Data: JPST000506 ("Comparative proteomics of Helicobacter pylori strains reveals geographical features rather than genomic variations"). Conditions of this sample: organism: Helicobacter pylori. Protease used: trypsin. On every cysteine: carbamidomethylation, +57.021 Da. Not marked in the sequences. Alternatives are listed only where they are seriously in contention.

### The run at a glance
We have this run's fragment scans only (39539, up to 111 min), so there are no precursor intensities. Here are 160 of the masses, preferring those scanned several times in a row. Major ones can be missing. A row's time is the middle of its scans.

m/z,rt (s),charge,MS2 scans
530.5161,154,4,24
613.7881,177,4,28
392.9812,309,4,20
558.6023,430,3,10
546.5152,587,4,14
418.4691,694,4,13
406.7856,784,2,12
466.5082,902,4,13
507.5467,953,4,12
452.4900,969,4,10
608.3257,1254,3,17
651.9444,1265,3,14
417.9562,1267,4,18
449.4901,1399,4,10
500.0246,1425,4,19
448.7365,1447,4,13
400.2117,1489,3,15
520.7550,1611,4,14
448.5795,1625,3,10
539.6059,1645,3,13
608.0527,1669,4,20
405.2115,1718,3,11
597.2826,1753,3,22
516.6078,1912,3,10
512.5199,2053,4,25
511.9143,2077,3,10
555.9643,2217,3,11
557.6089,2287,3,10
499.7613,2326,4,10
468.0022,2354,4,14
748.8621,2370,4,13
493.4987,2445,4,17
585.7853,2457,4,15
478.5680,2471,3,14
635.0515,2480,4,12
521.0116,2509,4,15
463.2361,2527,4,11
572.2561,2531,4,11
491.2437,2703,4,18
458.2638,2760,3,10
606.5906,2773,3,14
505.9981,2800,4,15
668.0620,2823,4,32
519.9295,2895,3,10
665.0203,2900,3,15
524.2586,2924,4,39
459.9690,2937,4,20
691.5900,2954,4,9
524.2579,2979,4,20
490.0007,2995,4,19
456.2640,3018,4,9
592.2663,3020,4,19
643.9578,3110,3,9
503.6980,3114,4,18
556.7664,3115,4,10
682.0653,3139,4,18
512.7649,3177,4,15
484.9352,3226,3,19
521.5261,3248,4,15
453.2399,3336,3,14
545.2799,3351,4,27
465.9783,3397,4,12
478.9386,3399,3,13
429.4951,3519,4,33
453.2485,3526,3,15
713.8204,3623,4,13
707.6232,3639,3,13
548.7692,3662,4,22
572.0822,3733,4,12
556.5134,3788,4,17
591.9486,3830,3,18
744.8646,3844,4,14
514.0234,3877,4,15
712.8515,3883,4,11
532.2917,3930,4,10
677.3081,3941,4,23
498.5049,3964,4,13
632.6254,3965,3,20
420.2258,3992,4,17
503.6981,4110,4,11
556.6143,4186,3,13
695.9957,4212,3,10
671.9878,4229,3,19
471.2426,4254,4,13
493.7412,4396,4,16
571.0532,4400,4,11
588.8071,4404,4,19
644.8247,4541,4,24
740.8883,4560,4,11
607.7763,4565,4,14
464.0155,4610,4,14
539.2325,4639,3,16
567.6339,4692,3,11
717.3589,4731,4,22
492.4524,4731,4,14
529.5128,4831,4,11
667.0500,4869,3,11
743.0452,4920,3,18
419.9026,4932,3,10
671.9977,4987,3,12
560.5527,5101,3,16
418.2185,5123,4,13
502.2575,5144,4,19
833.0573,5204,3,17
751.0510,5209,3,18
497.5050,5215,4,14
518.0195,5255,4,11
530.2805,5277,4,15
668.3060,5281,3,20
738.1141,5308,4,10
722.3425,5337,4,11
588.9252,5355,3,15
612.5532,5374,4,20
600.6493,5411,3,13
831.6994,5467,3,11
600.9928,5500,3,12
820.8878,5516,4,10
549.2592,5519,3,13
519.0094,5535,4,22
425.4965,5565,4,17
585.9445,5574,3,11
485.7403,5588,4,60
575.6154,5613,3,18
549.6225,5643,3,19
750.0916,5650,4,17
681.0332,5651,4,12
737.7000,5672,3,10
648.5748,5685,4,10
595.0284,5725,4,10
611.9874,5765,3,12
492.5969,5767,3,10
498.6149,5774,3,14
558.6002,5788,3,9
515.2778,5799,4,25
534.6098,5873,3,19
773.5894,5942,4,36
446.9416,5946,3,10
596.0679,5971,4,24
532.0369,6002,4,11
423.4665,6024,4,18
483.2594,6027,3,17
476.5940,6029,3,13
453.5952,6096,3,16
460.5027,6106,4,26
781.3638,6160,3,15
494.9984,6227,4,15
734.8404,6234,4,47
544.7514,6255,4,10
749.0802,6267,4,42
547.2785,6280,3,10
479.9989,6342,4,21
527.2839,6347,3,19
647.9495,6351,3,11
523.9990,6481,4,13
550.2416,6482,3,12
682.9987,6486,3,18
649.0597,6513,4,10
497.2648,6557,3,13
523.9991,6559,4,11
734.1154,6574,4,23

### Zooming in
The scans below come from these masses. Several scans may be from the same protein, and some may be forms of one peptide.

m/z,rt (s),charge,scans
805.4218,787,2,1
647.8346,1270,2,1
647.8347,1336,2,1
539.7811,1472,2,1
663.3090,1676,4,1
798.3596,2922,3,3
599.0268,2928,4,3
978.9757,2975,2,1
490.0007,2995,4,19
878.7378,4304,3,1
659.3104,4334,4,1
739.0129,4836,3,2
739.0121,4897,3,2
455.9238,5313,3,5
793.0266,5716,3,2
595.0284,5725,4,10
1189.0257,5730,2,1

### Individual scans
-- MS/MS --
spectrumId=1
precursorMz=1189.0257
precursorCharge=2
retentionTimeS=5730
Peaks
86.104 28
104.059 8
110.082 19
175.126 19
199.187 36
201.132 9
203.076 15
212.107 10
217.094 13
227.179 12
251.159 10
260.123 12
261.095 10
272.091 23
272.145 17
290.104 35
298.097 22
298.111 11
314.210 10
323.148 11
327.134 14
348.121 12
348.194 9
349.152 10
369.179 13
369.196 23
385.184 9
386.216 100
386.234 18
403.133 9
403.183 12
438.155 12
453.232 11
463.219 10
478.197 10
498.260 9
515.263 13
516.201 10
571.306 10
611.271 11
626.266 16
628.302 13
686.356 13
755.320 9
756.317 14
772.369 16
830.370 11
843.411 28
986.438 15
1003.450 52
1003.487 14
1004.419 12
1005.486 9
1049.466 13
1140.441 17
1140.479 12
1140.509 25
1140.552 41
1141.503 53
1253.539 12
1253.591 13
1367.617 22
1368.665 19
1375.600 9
Proposed peptides:
- LLSDSMESFNIHCASGIEPNR | very strong
From: Fumarate hydratase class II (fumC, O25883)
Annotated peaks:
mz,ion
199.187,a2
227.179,b2
272.145,y2-NH3
314.210,b3
348.121,internal SME
349.152,internal SFN
369.196,y3-NH3
386.216,y3
403.183,internal LSDS
498.260,b5-H2O
515.263,y4
772.369,y7
843.411,y8
986.438,y9-NH3
1003.450,y9
1140.509,y10
1253.591,y11
1367.617,y12

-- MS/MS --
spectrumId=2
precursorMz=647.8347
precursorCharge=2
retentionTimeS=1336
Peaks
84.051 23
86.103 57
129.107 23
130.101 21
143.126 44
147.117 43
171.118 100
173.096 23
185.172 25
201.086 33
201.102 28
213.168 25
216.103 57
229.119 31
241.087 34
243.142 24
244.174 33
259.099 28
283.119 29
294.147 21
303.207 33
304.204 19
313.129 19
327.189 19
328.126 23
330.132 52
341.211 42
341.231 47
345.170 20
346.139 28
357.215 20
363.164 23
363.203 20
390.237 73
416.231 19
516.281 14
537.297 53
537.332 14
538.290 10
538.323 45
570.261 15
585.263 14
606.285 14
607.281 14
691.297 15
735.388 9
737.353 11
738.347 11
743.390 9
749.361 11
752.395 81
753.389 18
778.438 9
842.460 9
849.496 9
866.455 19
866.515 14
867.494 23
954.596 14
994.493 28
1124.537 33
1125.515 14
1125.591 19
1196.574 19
Proposed peptides:
- VAEELSEFSGVK | very strong
From: Fumarate hydratase class II (fumC, O25883) (or a close relative)
Annotated peaks:
mz,ion
129.107,y1-H2O
147.117,y1
171.118,b2
303.207,y3
330.132,internal AEE
390.237,y4
537.297,y5
735.388,y7-H2O
753.389,y7
866.455,y8
1124.537,y10

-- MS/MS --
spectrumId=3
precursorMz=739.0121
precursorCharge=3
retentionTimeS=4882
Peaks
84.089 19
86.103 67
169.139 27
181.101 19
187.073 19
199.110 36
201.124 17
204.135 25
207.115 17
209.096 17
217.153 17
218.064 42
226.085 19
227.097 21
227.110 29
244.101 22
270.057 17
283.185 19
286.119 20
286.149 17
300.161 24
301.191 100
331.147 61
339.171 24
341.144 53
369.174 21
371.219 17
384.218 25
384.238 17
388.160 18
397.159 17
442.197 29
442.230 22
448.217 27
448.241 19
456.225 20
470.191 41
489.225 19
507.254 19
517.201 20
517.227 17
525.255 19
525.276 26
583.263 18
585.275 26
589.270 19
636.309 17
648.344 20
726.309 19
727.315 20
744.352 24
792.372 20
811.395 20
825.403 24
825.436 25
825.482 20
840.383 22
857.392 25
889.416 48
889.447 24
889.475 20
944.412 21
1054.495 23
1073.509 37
Proposed peptides:
- CGLGELNIPENEPGSSIM[+15.9949]PGK | very strong
From: Fumarate hydratase class II (fumC, O25883)
Annotated peaks:
mz,ion
204.135,y2
218.064,b2
300.161,internal LGE
301.191,y3
331.147,b3
341.144,internal PEN
388.160,b4
442.230,internal PGSSI
448.217,y4
470.191,internal PENE
517.201,b5
589.270,internal PGSSIM[+15.9949]
648.344,y6
726.309,b7-H2O
727.315,b7-NH3
744.352,b7
792.372,y8
840.383,b8-NH3
857.392,b8
889.447,y9

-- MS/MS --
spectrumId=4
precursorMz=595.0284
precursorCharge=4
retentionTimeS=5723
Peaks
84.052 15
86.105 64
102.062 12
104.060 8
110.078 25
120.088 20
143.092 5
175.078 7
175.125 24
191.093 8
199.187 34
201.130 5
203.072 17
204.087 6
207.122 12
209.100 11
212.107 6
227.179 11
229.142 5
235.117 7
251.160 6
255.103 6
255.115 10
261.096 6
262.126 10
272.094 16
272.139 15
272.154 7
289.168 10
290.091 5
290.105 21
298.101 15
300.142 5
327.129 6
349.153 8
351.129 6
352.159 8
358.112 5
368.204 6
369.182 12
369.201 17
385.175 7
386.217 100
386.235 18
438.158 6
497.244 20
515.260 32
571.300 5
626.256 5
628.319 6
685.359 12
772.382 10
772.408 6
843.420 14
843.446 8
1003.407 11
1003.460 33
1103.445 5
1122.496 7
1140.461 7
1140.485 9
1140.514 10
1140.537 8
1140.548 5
Same neutral mass as scan 1, in a different charge state and at about the same time. Shared peaks include scan 1's b2, y3, y4, y7, y8, y9 and y10.
Proposed peptides:
- LLSDSMESFNIHCASGIEPNR | very strong
From: Fumarate hydratase class II (fumC, O25883)
Annotated peaks:
mz,ion
175.125,y1
199.187,a2
212.107,internal PN
227.179,b2
272.139,y2-NH3
289.168,y2
298.101,internal HC
349.153,internal SFN
368.204,y3-H2O
369.182,y3-NH3
386.217,y3
497.244,y4-H2O
515.260,y4
628.319,y5
685.359,y6
772.382,y7
843.420,y8
1003.460,y9
1122.496,y10-H2O
1140.514,y10

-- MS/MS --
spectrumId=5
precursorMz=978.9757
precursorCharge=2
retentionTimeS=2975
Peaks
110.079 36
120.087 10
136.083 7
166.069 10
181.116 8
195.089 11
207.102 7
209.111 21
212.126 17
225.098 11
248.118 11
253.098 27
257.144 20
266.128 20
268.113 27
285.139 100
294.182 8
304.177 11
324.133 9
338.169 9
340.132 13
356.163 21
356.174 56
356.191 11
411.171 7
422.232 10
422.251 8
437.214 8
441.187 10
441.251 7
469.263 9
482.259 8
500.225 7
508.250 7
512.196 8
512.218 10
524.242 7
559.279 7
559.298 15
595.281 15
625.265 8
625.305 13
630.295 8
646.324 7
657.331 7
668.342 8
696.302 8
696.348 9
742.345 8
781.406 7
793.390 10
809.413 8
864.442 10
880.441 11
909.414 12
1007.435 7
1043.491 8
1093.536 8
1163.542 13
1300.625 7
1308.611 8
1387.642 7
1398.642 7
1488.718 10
Proposed peptides:
- FHALTSHDAIAYAHGAFK | very strong
From: Fumarate hydratase class II (fumC, O25883)
Annotated peaks:
mz,ion
257.144,a2
266.128,internal AHG
285.139,b2
294.182,y2
324.133,internal HDA
338.169,b3-H2O
356.174,b3
422.232,y4
437.214,internal HDAI
441.251,a4
469.263,b4
559.298,y5
657.331,b6
793.390,y7
864.442,y8
909.414,b8
1093.536,b10
1163.542,y11
1300.625,y12
1387.642,y13
1398.642,b13
1488.718,y14

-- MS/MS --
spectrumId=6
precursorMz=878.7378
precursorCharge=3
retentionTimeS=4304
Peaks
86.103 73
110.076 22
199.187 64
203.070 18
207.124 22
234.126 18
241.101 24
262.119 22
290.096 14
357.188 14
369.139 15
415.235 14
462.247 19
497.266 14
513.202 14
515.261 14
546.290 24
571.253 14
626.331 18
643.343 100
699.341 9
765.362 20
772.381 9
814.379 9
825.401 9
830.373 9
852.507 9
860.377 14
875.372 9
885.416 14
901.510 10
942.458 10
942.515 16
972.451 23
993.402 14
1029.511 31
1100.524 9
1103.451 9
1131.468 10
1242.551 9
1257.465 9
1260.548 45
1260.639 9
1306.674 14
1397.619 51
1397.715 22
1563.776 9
Against scan 4, this peptide measures about 257.11 Da heavier. Shifted by that mass: scan 4's y4 to 772.381 (y6 here), y7 to 1029.511 (y9 here), y8 to 1100.524 (y10 here), y9 to 1260.548 (y11 here), y10 to 1397.619 (y12 here).
Proposed peptides:
- LLSDSMESFNIHCASGIEPNREK | strong
From: Fumarate hydratase class II (fumC, O25883)
Annotated peaks:
mz,ion
290.096,internal SDS
415.235,y3-NH3
515.261,y9^2
546.290,y4
626.331,y5-NH3
643.343,y5
772.381,y6
875.372,b16^2
1029.511,y9
1100.524,y10
1242.551,y11-H2O
1260.548,y11
1397.619,y12

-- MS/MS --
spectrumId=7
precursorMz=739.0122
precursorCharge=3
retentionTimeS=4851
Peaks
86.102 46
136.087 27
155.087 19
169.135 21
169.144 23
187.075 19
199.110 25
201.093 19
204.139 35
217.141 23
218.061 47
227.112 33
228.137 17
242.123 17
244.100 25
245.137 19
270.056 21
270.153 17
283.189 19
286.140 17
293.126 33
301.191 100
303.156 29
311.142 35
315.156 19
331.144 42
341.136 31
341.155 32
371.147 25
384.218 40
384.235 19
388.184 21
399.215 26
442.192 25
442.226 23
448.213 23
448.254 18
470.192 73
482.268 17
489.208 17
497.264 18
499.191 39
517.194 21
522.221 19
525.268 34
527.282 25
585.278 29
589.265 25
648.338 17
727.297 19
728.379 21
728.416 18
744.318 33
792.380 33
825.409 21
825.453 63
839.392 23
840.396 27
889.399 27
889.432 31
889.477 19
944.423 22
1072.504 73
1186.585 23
The same precursor as scan 3. Recurring here: that scan's b3, b5, y2, y3, y4, y6, y8 and y9.
Proposed peptides:
- CGLGELNIPENEPGSSIM[+15.9949]PGK | very strong
From: Fumarate hydratase class II (fumC, O25883)
Annotated peaks:
mz,ion
204.139,y2
218.061,b2
301.191,y3
303.156,a3
331.144,b3
384.218,y4-CH4SO
388.184,y8-NH3^2
442.226,internal PGSSI
448.213,y4
470.192,internal PENE
489.208,a5
499.191,b5-H2O
517.194,b5
589.265,internal PGSSIM[+15.9949]
648.338,y6
727.297,b7-NH3
728.379,y8-CH4SO
744.318,b7
792.380,y8
839.392,b8-H2O
840.396,b8-NH3
889.432,y9

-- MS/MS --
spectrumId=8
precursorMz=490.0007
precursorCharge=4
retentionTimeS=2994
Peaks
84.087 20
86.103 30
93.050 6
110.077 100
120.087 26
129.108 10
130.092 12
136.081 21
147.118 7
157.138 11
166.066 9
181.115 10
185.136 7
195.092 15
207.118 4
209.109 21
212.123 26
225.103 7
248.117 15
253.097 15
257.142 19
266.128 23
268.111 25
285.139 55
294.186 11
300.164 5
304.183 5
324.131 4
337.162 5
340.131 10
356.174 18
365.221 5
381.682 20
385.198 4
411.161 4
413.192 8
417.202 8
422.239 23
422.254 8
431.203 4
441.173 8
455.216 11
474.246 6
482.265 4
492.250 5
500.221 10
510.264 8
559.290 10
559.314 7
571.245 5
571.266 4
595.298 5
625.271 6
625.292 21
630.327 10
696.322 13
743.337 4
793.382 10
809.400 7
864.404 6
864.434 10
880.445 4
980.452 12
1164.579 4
The same neutral mass as scan 5, at another charge and at about the same time. The peaks in common include scan 5's b2, b3, y2, y4, y5, y7 and y8.
Proposed peptides:
- FHALTSHDAIAYAHGAFK | very strong
From: Fumarate hydratase class II (fumC, O25883)
Annotated peaks:
mz,ion
147.118,y1
257.142,a2
266.128,internal AHG
285.139,b2
294.186,y2
324.131,internal HDA
337.162,internal AHGA
340.131,internal SHD
356.174,b3
365.221,y3
411.161,internal SHDA
413.192,internal HGAF
422.239,y4
441.173,internal TSHD
455.216,b8^2
559.290,y5
630.327,y6
793.382,y7
864.434,y8
980.452,b9
1164.579,b11

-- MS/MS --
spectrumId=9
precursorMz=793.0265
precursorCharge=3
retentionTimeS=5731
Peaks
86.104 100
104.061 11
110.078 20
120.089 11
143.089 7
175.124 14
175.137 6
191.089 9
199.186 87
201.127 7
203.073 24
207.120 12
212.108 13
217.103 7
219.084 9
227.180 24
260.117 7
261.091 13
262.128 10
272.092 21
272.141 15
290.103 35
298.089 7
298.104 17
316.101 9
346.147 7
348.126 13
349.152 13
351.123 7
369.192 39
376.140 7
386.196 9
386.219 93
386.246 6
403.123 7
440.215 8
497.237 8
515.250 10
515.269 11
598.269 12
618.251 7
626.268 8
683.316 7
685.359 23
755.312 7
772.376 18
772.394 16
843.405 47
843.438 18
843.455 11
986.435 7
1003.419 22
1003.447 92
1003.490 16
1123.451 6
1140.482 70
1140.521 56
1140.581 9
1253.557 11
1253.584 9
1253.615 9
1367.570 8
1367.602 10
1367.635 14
Same neutral mass as scan 1, at another charge and at about the same time. The peaks in common include scan 1's b2, y3, y9, y10, y11 and y12.
Proposed peptides:
- LLSDSMESFNIHCASGIEPNR | very strong
From: Fumarate hydratase class II (fumC, O25883)
Annotated peaks:
mz,ion
175.124,y1
199.186,a2
201.127,internal LS
219.084,internal SM
227.180,b2
261.091,internal ME
272.092,internal SDS-H2O
272.141,y2-NH3
290.103,internal SDS
348.126,internal SME
349.152,internal SFN
369.192,y3-NH3
386.219,y3
497.237,y4-H2O
515.250,y4
685.359,y6
772.394,y7
843.438,y8
986.435,y9-NH3
1003.447,y9
1123.451,y10-NH3
1140.521,y10
1253.615,y11
1367.635,y12

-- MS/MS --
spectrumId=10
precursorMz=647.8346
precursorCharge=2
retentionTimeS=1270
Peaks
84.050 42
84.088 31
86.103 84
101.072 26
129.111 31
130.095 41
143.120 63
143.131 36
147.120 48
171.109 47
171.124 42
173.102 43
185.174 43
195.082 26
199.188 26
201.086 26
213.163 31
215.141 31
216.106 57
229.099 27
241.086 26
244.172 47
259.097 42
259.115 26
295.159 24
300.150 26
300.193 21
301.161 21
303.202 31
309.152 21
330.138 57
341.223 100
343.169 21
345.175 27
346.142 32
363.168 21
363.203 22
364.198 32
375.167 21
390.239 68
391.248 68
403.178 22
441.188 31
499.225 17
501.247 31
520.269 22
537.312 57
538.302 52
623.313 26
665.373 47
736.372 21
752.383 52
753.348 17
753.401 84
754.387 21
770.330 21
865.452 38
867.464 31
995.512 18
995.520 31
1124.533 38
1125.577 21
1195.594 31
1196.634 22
Same precursor as scan 2. Recurring here: scan 2's y3, y4, y7 and y10.
Proposed peptides:
- VAEELSEFSGVK | very strong
From: Fumarate hydratase class II (fumC, O25883) (or a close relative)
Annotated peaks:
mz,ion
143.120,a2
171.109,b2
300.150,b3
303.202,y3
330.138,internal AEE
390.239,y4
520.269,y5-NH3
537.312,y5
736.372,y7-NH3
753.401,y7
995.512,y9
1124.533,y10
1195.594,y11

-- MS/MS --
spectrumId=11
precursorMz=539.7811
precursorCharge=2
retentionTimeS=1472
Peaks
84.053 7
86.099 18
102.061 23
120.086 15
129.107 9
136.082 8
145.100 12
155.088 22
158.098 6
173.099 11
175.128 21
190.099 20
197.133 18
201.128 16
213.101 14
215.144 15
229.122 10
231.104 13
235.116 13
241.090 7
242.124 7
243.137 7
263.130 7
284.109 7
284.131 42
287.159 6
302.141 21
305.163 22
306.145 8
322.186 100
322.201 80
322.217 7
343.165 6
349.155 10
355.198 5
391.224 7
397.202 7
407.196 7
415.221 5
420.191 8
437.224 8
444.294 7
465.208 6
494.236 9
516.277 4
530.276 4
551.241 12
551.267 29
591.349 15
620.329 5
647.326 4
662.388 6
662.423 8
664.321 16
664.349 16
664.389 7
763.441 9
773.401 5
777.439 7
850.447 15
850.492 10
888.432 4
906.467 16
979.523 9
Proposed peptides:
- ATEILGGN[+0.9840]FR | very strong
From: Fumarate hydratase class II (fumC, O25883)
Annotated peaks:
mz,ion
86.099,imm(L/I)
145.100,a2
155.088,b2-H2O
158.098,y1-NH3
173.099,b2
215.144,internal EI-CO
231.104,internal TE
243.137,internal EI
284.131,b3-H2O
302.141,b3
305.163,y2-NH3
322.186,y2
343.165,internal LGGN[+0.9840]
397.202,b4-H2O
415.221,b4
420.191,y3-NH3
437.224,y3
494.236,y4
551.267,y5
647.326,y6-NH3
664.349,y6
777.439,y7
888.432,y8-H2O
906.467,y8

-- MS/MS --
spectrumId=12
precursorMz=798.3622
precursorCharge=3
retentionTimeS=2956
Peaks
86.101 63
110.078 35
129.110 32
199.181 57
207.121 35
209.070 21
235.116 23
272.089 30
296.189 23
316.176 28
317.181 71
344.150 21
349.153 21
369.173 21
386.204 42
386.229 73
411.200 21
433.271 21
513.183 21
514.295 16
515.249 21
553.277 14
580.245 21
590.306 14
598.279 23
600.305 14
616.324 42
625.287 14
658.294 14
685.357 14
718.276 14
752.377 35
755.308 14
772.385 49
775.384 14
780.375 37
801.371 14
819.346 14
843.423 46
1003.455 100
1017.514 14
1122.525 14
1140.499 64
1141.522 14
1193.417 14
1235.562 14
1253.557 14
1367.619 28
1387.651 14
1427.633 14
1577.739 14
Against scan 4, this peptide measures about 15.98 Da heavier. The peaks in common include scan 4's y4, y6, y7, y8 and y9.
Proposed peptides:
- LLSDSM[+15.9949]ESFNIHCASGIEPNR | very strong
From: Fumarate hydratase class II (fumC, O25883)
Annotated peaks:
mz,ion
129.110,imm(R)
199.181,a2
296.189,b3-H2O
386.204,y3
515.249,y4
685.357,y6
772.385,y7
801.371,y14^2
843.423,y8
1003.455,y9
1235.562,b11-H2O
1253.557,b11
1367.619,y12

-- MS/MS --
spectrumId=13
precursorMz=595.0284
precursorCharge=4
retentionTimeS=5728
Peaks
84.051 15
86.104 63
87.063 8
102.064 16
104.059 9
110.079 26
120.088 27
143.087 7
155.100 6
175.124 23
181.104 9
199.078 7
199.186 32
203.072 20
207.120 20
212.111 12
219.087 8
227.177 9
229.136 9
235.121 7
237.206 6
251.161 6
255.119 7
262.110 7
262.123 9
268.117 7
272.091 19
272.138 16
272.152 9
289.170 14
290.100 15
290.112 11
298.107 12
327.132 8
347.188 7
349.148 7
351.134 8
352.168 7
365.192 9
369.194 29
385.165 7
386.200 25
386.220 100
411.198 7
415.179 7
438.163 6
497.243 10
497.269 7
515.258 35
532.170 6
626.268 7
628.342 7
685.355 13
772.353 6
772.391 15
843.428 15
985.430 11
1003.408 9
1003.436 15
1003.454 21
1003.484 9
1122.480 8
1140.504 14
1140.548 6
Same precursor as scan 4 and at about the same time. Recurring here: scan 4's y2, y3, y4, y6, y7, y8, y9 and y10.
Proposed peptides:
- LLSDSMESFNIHCASGIEPNR | very strong
From: Fumarate hydratase class II (fumC, O25883)
Annotated peaks:
mz,ion
175.124,y1
199.186,a2
227.177,b2
262.123,internal FN
272.091,internal SDS-H2O
272.138,y2-NH3
289.170,y2
290.100,internal SDS
349.148,internal SFN
365.192,internal NIH
369.194,y3-NH3
386.220,y3
497.243,y4-H2O
515.258,y4
628.342,y5
685.355,y6
772.391,y7
843.428,y8
985.430,y9-H2O
1003.454,y9
1122.480,y10-H2O
1140.504,y10

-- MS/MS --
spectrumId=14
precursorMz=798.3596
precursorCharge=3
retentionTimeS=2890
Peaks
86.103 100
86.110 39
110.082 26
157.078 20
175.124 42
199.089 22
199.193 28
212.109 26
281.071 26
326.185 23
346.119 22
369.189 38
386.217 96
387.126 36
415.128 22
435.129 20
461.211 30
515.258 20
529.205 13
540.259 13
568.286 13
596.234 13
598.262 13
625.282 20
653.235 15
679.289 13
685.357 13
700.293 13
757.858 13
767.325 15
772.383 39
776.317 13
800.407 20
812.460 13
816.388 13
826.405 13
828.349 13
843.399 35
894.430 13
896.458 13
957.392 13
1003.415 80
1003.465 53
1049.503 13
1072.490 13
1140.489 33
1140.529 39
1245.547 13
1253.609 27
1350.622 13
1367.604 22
Same precursor as scan 12. The peaks in common include that scan's y4, y6, y7, y9 and y12.
Proposed peptides:
- LLSDSM[+15.9949]ESFNIHCASGIEPNR | very strong
From: Fumarate hydratase class II (fumC, O25883)
Annotated peaks:
mz,ion
175.124,y1
369.189,y3-NH3
386.217,y3
515.258,y4
685.357,y6
757.858,y13^2
767.325,b13-NH3^2
772.383,y7
826.405,y8-NH3
843.399,y8
1003.465,y9
1140.489,b10
1140.529,y10
1253.609,b11
1350.622,y12-NH3
1367.604,y12

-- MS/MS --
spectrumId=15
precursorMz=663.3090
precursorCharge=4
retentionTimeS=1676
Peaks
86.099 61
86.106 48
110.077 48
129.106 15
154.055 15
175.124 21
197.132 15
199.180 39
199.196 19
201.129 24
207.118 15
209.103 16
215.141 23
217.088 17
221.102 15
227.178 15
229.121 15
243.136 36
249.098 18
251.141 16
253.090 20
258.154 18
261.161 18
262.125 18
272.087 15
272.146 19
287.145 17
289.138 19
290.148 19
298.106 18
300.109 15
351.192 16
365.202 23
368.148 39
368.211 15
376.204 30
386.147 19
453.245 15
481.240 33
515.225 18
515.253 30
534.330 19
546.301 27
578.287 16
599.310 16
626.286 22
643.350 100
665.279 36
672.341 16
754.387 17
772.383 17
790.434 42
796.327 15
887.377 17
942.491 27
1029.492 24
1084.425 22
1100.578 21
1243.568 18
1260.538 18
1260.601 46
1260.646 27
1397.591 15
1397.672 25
Relative to scan 6, the neutral mass is about 16.02 Da heavier. The peaks in common include scan 6's y4, y5, y6, y9 and y9^2.
Proposed peptides:
- LLSDSM[+15.9949]ESFNIHCASGIEPNREK | strong
From: Fumarate hydratase class II (fumC, O25883)
Annotated peaks:
mz,ion
86.099,a1
199.180,a2
227.178,b2
258.154,y2-H2O
515.253,y9^2
546.301,y4
599.310,b6-CH4SO
643.350,y5
754.387,y6-H2O
772.383,y6
942.491,y8
1029.492,y9
1100.578,y10
1243.568,y11-NH3
1260.538,y22-NH3^2
1260.601,y11
1397.672,y12
Probable second peptide in the scan: TEHLPVIINSSMSSDSNR, charge 3, m/z 662.99; its peaks: b4 481.240, b5 578.287, y6 665.279, b7 790.434, y7 796.327, y10 1084.425

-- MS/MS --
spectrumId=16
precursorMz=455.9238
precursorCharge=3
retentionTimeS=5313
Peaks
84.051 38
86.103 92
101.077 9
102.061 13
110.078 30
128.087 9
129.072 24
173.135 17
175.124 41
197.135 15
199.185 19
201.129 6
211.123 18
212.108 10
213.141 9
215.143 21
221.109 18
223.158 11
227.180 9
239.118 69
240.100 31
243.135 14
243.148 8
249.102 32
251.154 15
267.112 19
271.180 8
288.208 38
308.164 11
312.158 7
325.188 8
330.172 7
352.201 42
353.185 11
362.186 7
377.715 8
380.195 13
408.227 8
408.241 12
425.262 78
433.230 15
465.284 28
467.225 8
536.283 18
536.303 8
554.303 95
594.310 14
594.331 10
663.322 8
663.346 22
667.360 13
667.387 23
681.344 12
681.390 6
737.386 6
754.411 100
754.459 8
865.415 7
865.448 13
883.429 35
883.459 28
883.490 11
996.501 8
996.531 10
Proposed peptides:
- QQILESLEHLR | very strong
From: Fumarate hydratase class II (fumC, O25883)
Annotated peaks:
mz,ion
175.124,y1
213.141,y3^2
215.143,internal LE-CO
223.158,internal HL-CO
239.118,b2-H2O
240.100,b2-NH3
243.135,internal LE
249.102,internal EH-H2O
251.154,internal HL
267.112,internal EH
271.180,y2-NH3
288.208,y2
325.188,y5-H2O^2
352.201,b3-H2O
353.185,b3-NH3
362.186,internal LEH-H2O
377.715,y6^2
380.195,internal LEH
408.241,y3-NH3
425.262,y3
433.230,y7-H2O^2
465.284,b4-H2O
467.225,internal SLEH
536.303,y4-H2O
554.303,y4
594.331,b5-H2O
667.387,y5
681.344,b6-H2O
737.386,y6-NH3
754.411,y6
865.448,y7-H2O
883.459,y7
996.531,y8

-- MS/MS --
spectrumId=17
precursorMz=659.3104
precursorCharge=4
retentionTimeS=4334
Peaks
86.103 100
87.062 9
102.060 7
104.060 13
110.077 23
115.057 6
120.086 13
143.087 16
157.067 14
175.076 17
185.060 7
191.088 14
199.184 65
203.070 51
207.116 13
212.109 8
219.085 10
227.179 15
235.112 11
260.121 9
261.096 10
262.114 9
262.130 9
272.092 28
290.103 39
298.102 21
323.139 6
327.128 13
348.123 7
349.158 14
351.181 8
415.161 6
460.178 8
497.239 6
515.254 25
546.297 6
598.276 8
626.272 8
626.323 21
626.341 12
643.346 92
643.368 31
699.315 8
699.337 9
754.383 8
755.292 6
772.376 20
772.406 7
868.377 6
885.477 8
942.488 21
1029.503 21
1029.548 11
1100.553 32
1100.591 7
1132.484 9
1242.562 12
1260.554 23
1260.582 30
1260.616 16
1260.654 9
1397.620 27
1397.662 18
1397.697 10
Same neutral mass as scan 6, in a different charge state. The peaks in common include scan 6's y4, y5 and y9^2.
Proposed peptides:
- LLSDSMESFNIHCASGIEPNREK | strong
From: Fumarate hydratase class II (fumC, O25883)
Annotated peaks:
mz,ion
199.184,a2
227.179,b2
272.092,internal SDS-H2O
290.103,internal SDS
348.123,internal SME
497.239,internal EPNR
515.254,y9^2
546.297,y4
626.323,y5-NH3
643.346,y5
699.337,y12^2
754.383,y6-H2O
772.406,y6
885.477,y7
942.488,y8
1029.548,y9
1100.553,y10
1242.562,y11-H2O
1260.616,y11
1397.662,y12

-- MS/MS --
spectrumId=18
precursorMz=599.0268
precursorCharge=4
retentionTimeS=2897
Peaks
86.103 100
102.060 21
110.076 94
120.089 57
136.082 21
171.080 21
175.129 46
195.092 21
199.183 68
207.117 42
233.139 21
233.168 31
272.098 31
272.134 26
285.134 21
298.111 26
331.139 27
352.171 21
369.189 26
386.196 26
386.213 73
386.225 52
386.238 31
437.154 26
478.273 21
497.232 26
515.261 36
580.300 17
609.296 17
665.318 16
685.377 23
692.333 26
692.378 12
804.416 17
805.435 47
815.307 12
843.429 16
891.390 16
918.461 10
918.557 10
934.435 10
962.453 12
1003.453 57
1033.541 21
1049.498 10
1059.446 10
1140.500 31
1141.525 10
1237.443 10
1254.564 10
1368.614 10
Same neutral mass as scan 12, in a different charge state. Shared peaks include that scan's y3, y4, y8 and y9.
Proposed peptides:
- LLSDSM[+15.9949]ESFNIHCASGIEPNR | strong
From: Fumarate hydratase class II (fumC, O25883)
Annotated peaks:
mz,ion
199.183,a2
272.134,y2-NH3
369.189,y3-NH3
386.213,y3
497.232,y4-H2O
515.261,y4
685.377,y6
843.429,y8
962.453,b9-CH4SO
1003.453,y9
1140.500,b10

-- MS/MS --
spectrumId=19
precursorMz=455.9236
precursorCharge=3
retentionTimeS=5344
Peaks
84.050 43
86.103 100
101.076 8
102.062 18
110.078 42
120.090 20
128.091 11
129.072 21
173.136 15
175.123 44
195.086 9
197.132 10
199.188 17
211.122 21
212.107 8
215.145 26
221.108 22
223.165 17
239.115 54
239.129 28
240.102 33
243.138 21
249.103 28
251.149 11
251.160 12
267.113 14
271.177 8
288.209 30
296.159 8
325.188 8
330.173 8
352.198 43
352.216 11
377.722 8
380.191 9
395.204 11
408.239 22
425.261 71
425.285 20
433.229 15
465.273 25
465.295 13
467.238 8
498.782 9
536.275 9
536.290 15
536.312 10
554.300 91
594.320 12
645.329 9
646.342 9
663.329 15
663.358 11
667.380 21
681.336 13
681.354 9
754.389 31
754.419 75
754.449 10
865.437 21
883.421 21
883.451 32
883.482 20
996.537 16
The same precursor as scan 16. Recurring here: that scan's y2, y3, y4, y5, y6, y6^2, y7 and y8.
Proposed peptides:
- QQILESLEHLR | very strong
From: Fumarate hydratase class II (fumC, O25883)
Annotated peaks:
mz,ion
175.123,y1
239.115,b2-H2O
240.102,b2-NH3
243.138,internal LE
251.149,internal HL
267.113,internal EH
271.177,y2-NH3
288.209,y2
325.188,y5-H2O^2
352.198,b3-H2O
377.722,y6^2
380.191,internal LEH
408.239,y3-NH3
425.261,y3
433.229,y7-H2O^2
465.273,b4-H2O
498.782,y8^2
536.290,y4-H2O
554.300,y4
594.320,b5-H2O
667.380,y5
681.354,b6-H2O
754.419,y6
865.437,y7-H2O
883.451,y7
996.537,y8

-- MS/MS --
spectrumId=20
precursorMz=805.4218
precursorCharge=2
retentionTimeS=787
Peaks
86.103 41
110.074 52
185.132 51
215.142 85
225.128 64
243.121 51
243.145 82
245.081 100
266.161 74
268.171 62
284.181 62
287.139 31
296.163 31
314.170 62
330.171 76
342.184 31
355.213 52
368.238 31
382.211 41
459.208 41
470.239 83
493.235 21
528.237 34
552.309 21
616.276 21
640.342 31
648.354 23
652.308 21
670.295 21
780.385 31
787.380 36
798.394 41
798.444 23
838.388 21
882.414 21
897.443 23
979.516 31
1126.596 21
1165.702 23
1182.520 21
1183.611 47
Proposed peptides:
- ELAIGGTAVGTGLN[+0.9840]AHK | very strong
From: Fumarate hydratase class II (fumC, O25883)
Annotated peaks:
mz,ion
110.074,imm(H)
215.142,a2
225.128,b2-H2O
266.161,y2-H2O
284.181,y2
287.139,internal GGTA
296.163,b3-H2O
314.170,b3
355.213,y3
470.239,y4
640.342,y6
780.385,y8-H2O
798.394,y8
1126.596,y12
1183.611,y13

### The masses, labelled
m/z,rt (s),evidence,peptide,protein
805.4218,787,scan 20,ELAIGGTAVGTGLN[+0.9840]AHK,fumC
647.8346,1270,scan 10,VAEELSEFSGVK,fumC (or a close relative)
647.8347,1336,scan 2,VAEELSEFSGVK,fumC (or a close relative)
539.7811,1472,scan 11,ATEILGGN[+0.9840]FR,fumC
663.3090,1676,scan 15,LLSDSM[+15.9949]ESFNIHCASGIEPNREK,fumC
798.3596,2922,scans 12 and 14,LLSDSM[+15.9949]ESFNIHCASGIEPNR,fumC
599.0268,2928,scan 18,LLSDSM[+15.9949]ESFNIHCASGIEPNR,fumC
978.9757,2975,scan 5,FHALTSHDAIAYAHGAFK,fumC
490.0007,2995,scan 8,FHALTSHDAIAYAHGAFK,fumC
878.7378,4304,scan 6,LLSDSMESFNIHCASGIEPNREK,fumC
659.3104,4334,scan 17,LLSDSMESFNIHCASGIEPNREK,fumC
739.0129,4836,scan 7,CGLGELNIPENEPGSSIM[+15.9949]PGK,fumC
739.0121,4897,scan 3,CGLGELNIPENEPGSSIM[+15.9949]PGK,fumC
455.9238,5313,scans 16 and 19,QQILESLEHLR,fumC
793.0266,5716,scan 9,LLSDSMESFNIHCASGIEPNR,fumC
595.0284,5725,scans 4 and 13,LLSDSMESFNIHCASGIEPNR,fumC
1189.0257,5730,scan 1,LLSDSMESFNIHCASGIEPNR,fumC

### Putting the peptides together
- Scans 1, 2, 3, 4, 5, 6, 7, 8, 9, 10, 11, 12, 13, 14, 15, 16, 17, 18, 19 and 20: 8 peptides of Fumarate hydratase class II (fumC, O25883). These scans cover residues 113-122, 212-239, 245-256, 264-281, 303-323 and 374-396 of its 463 residues. 1 of the peptides could also come from a close relative.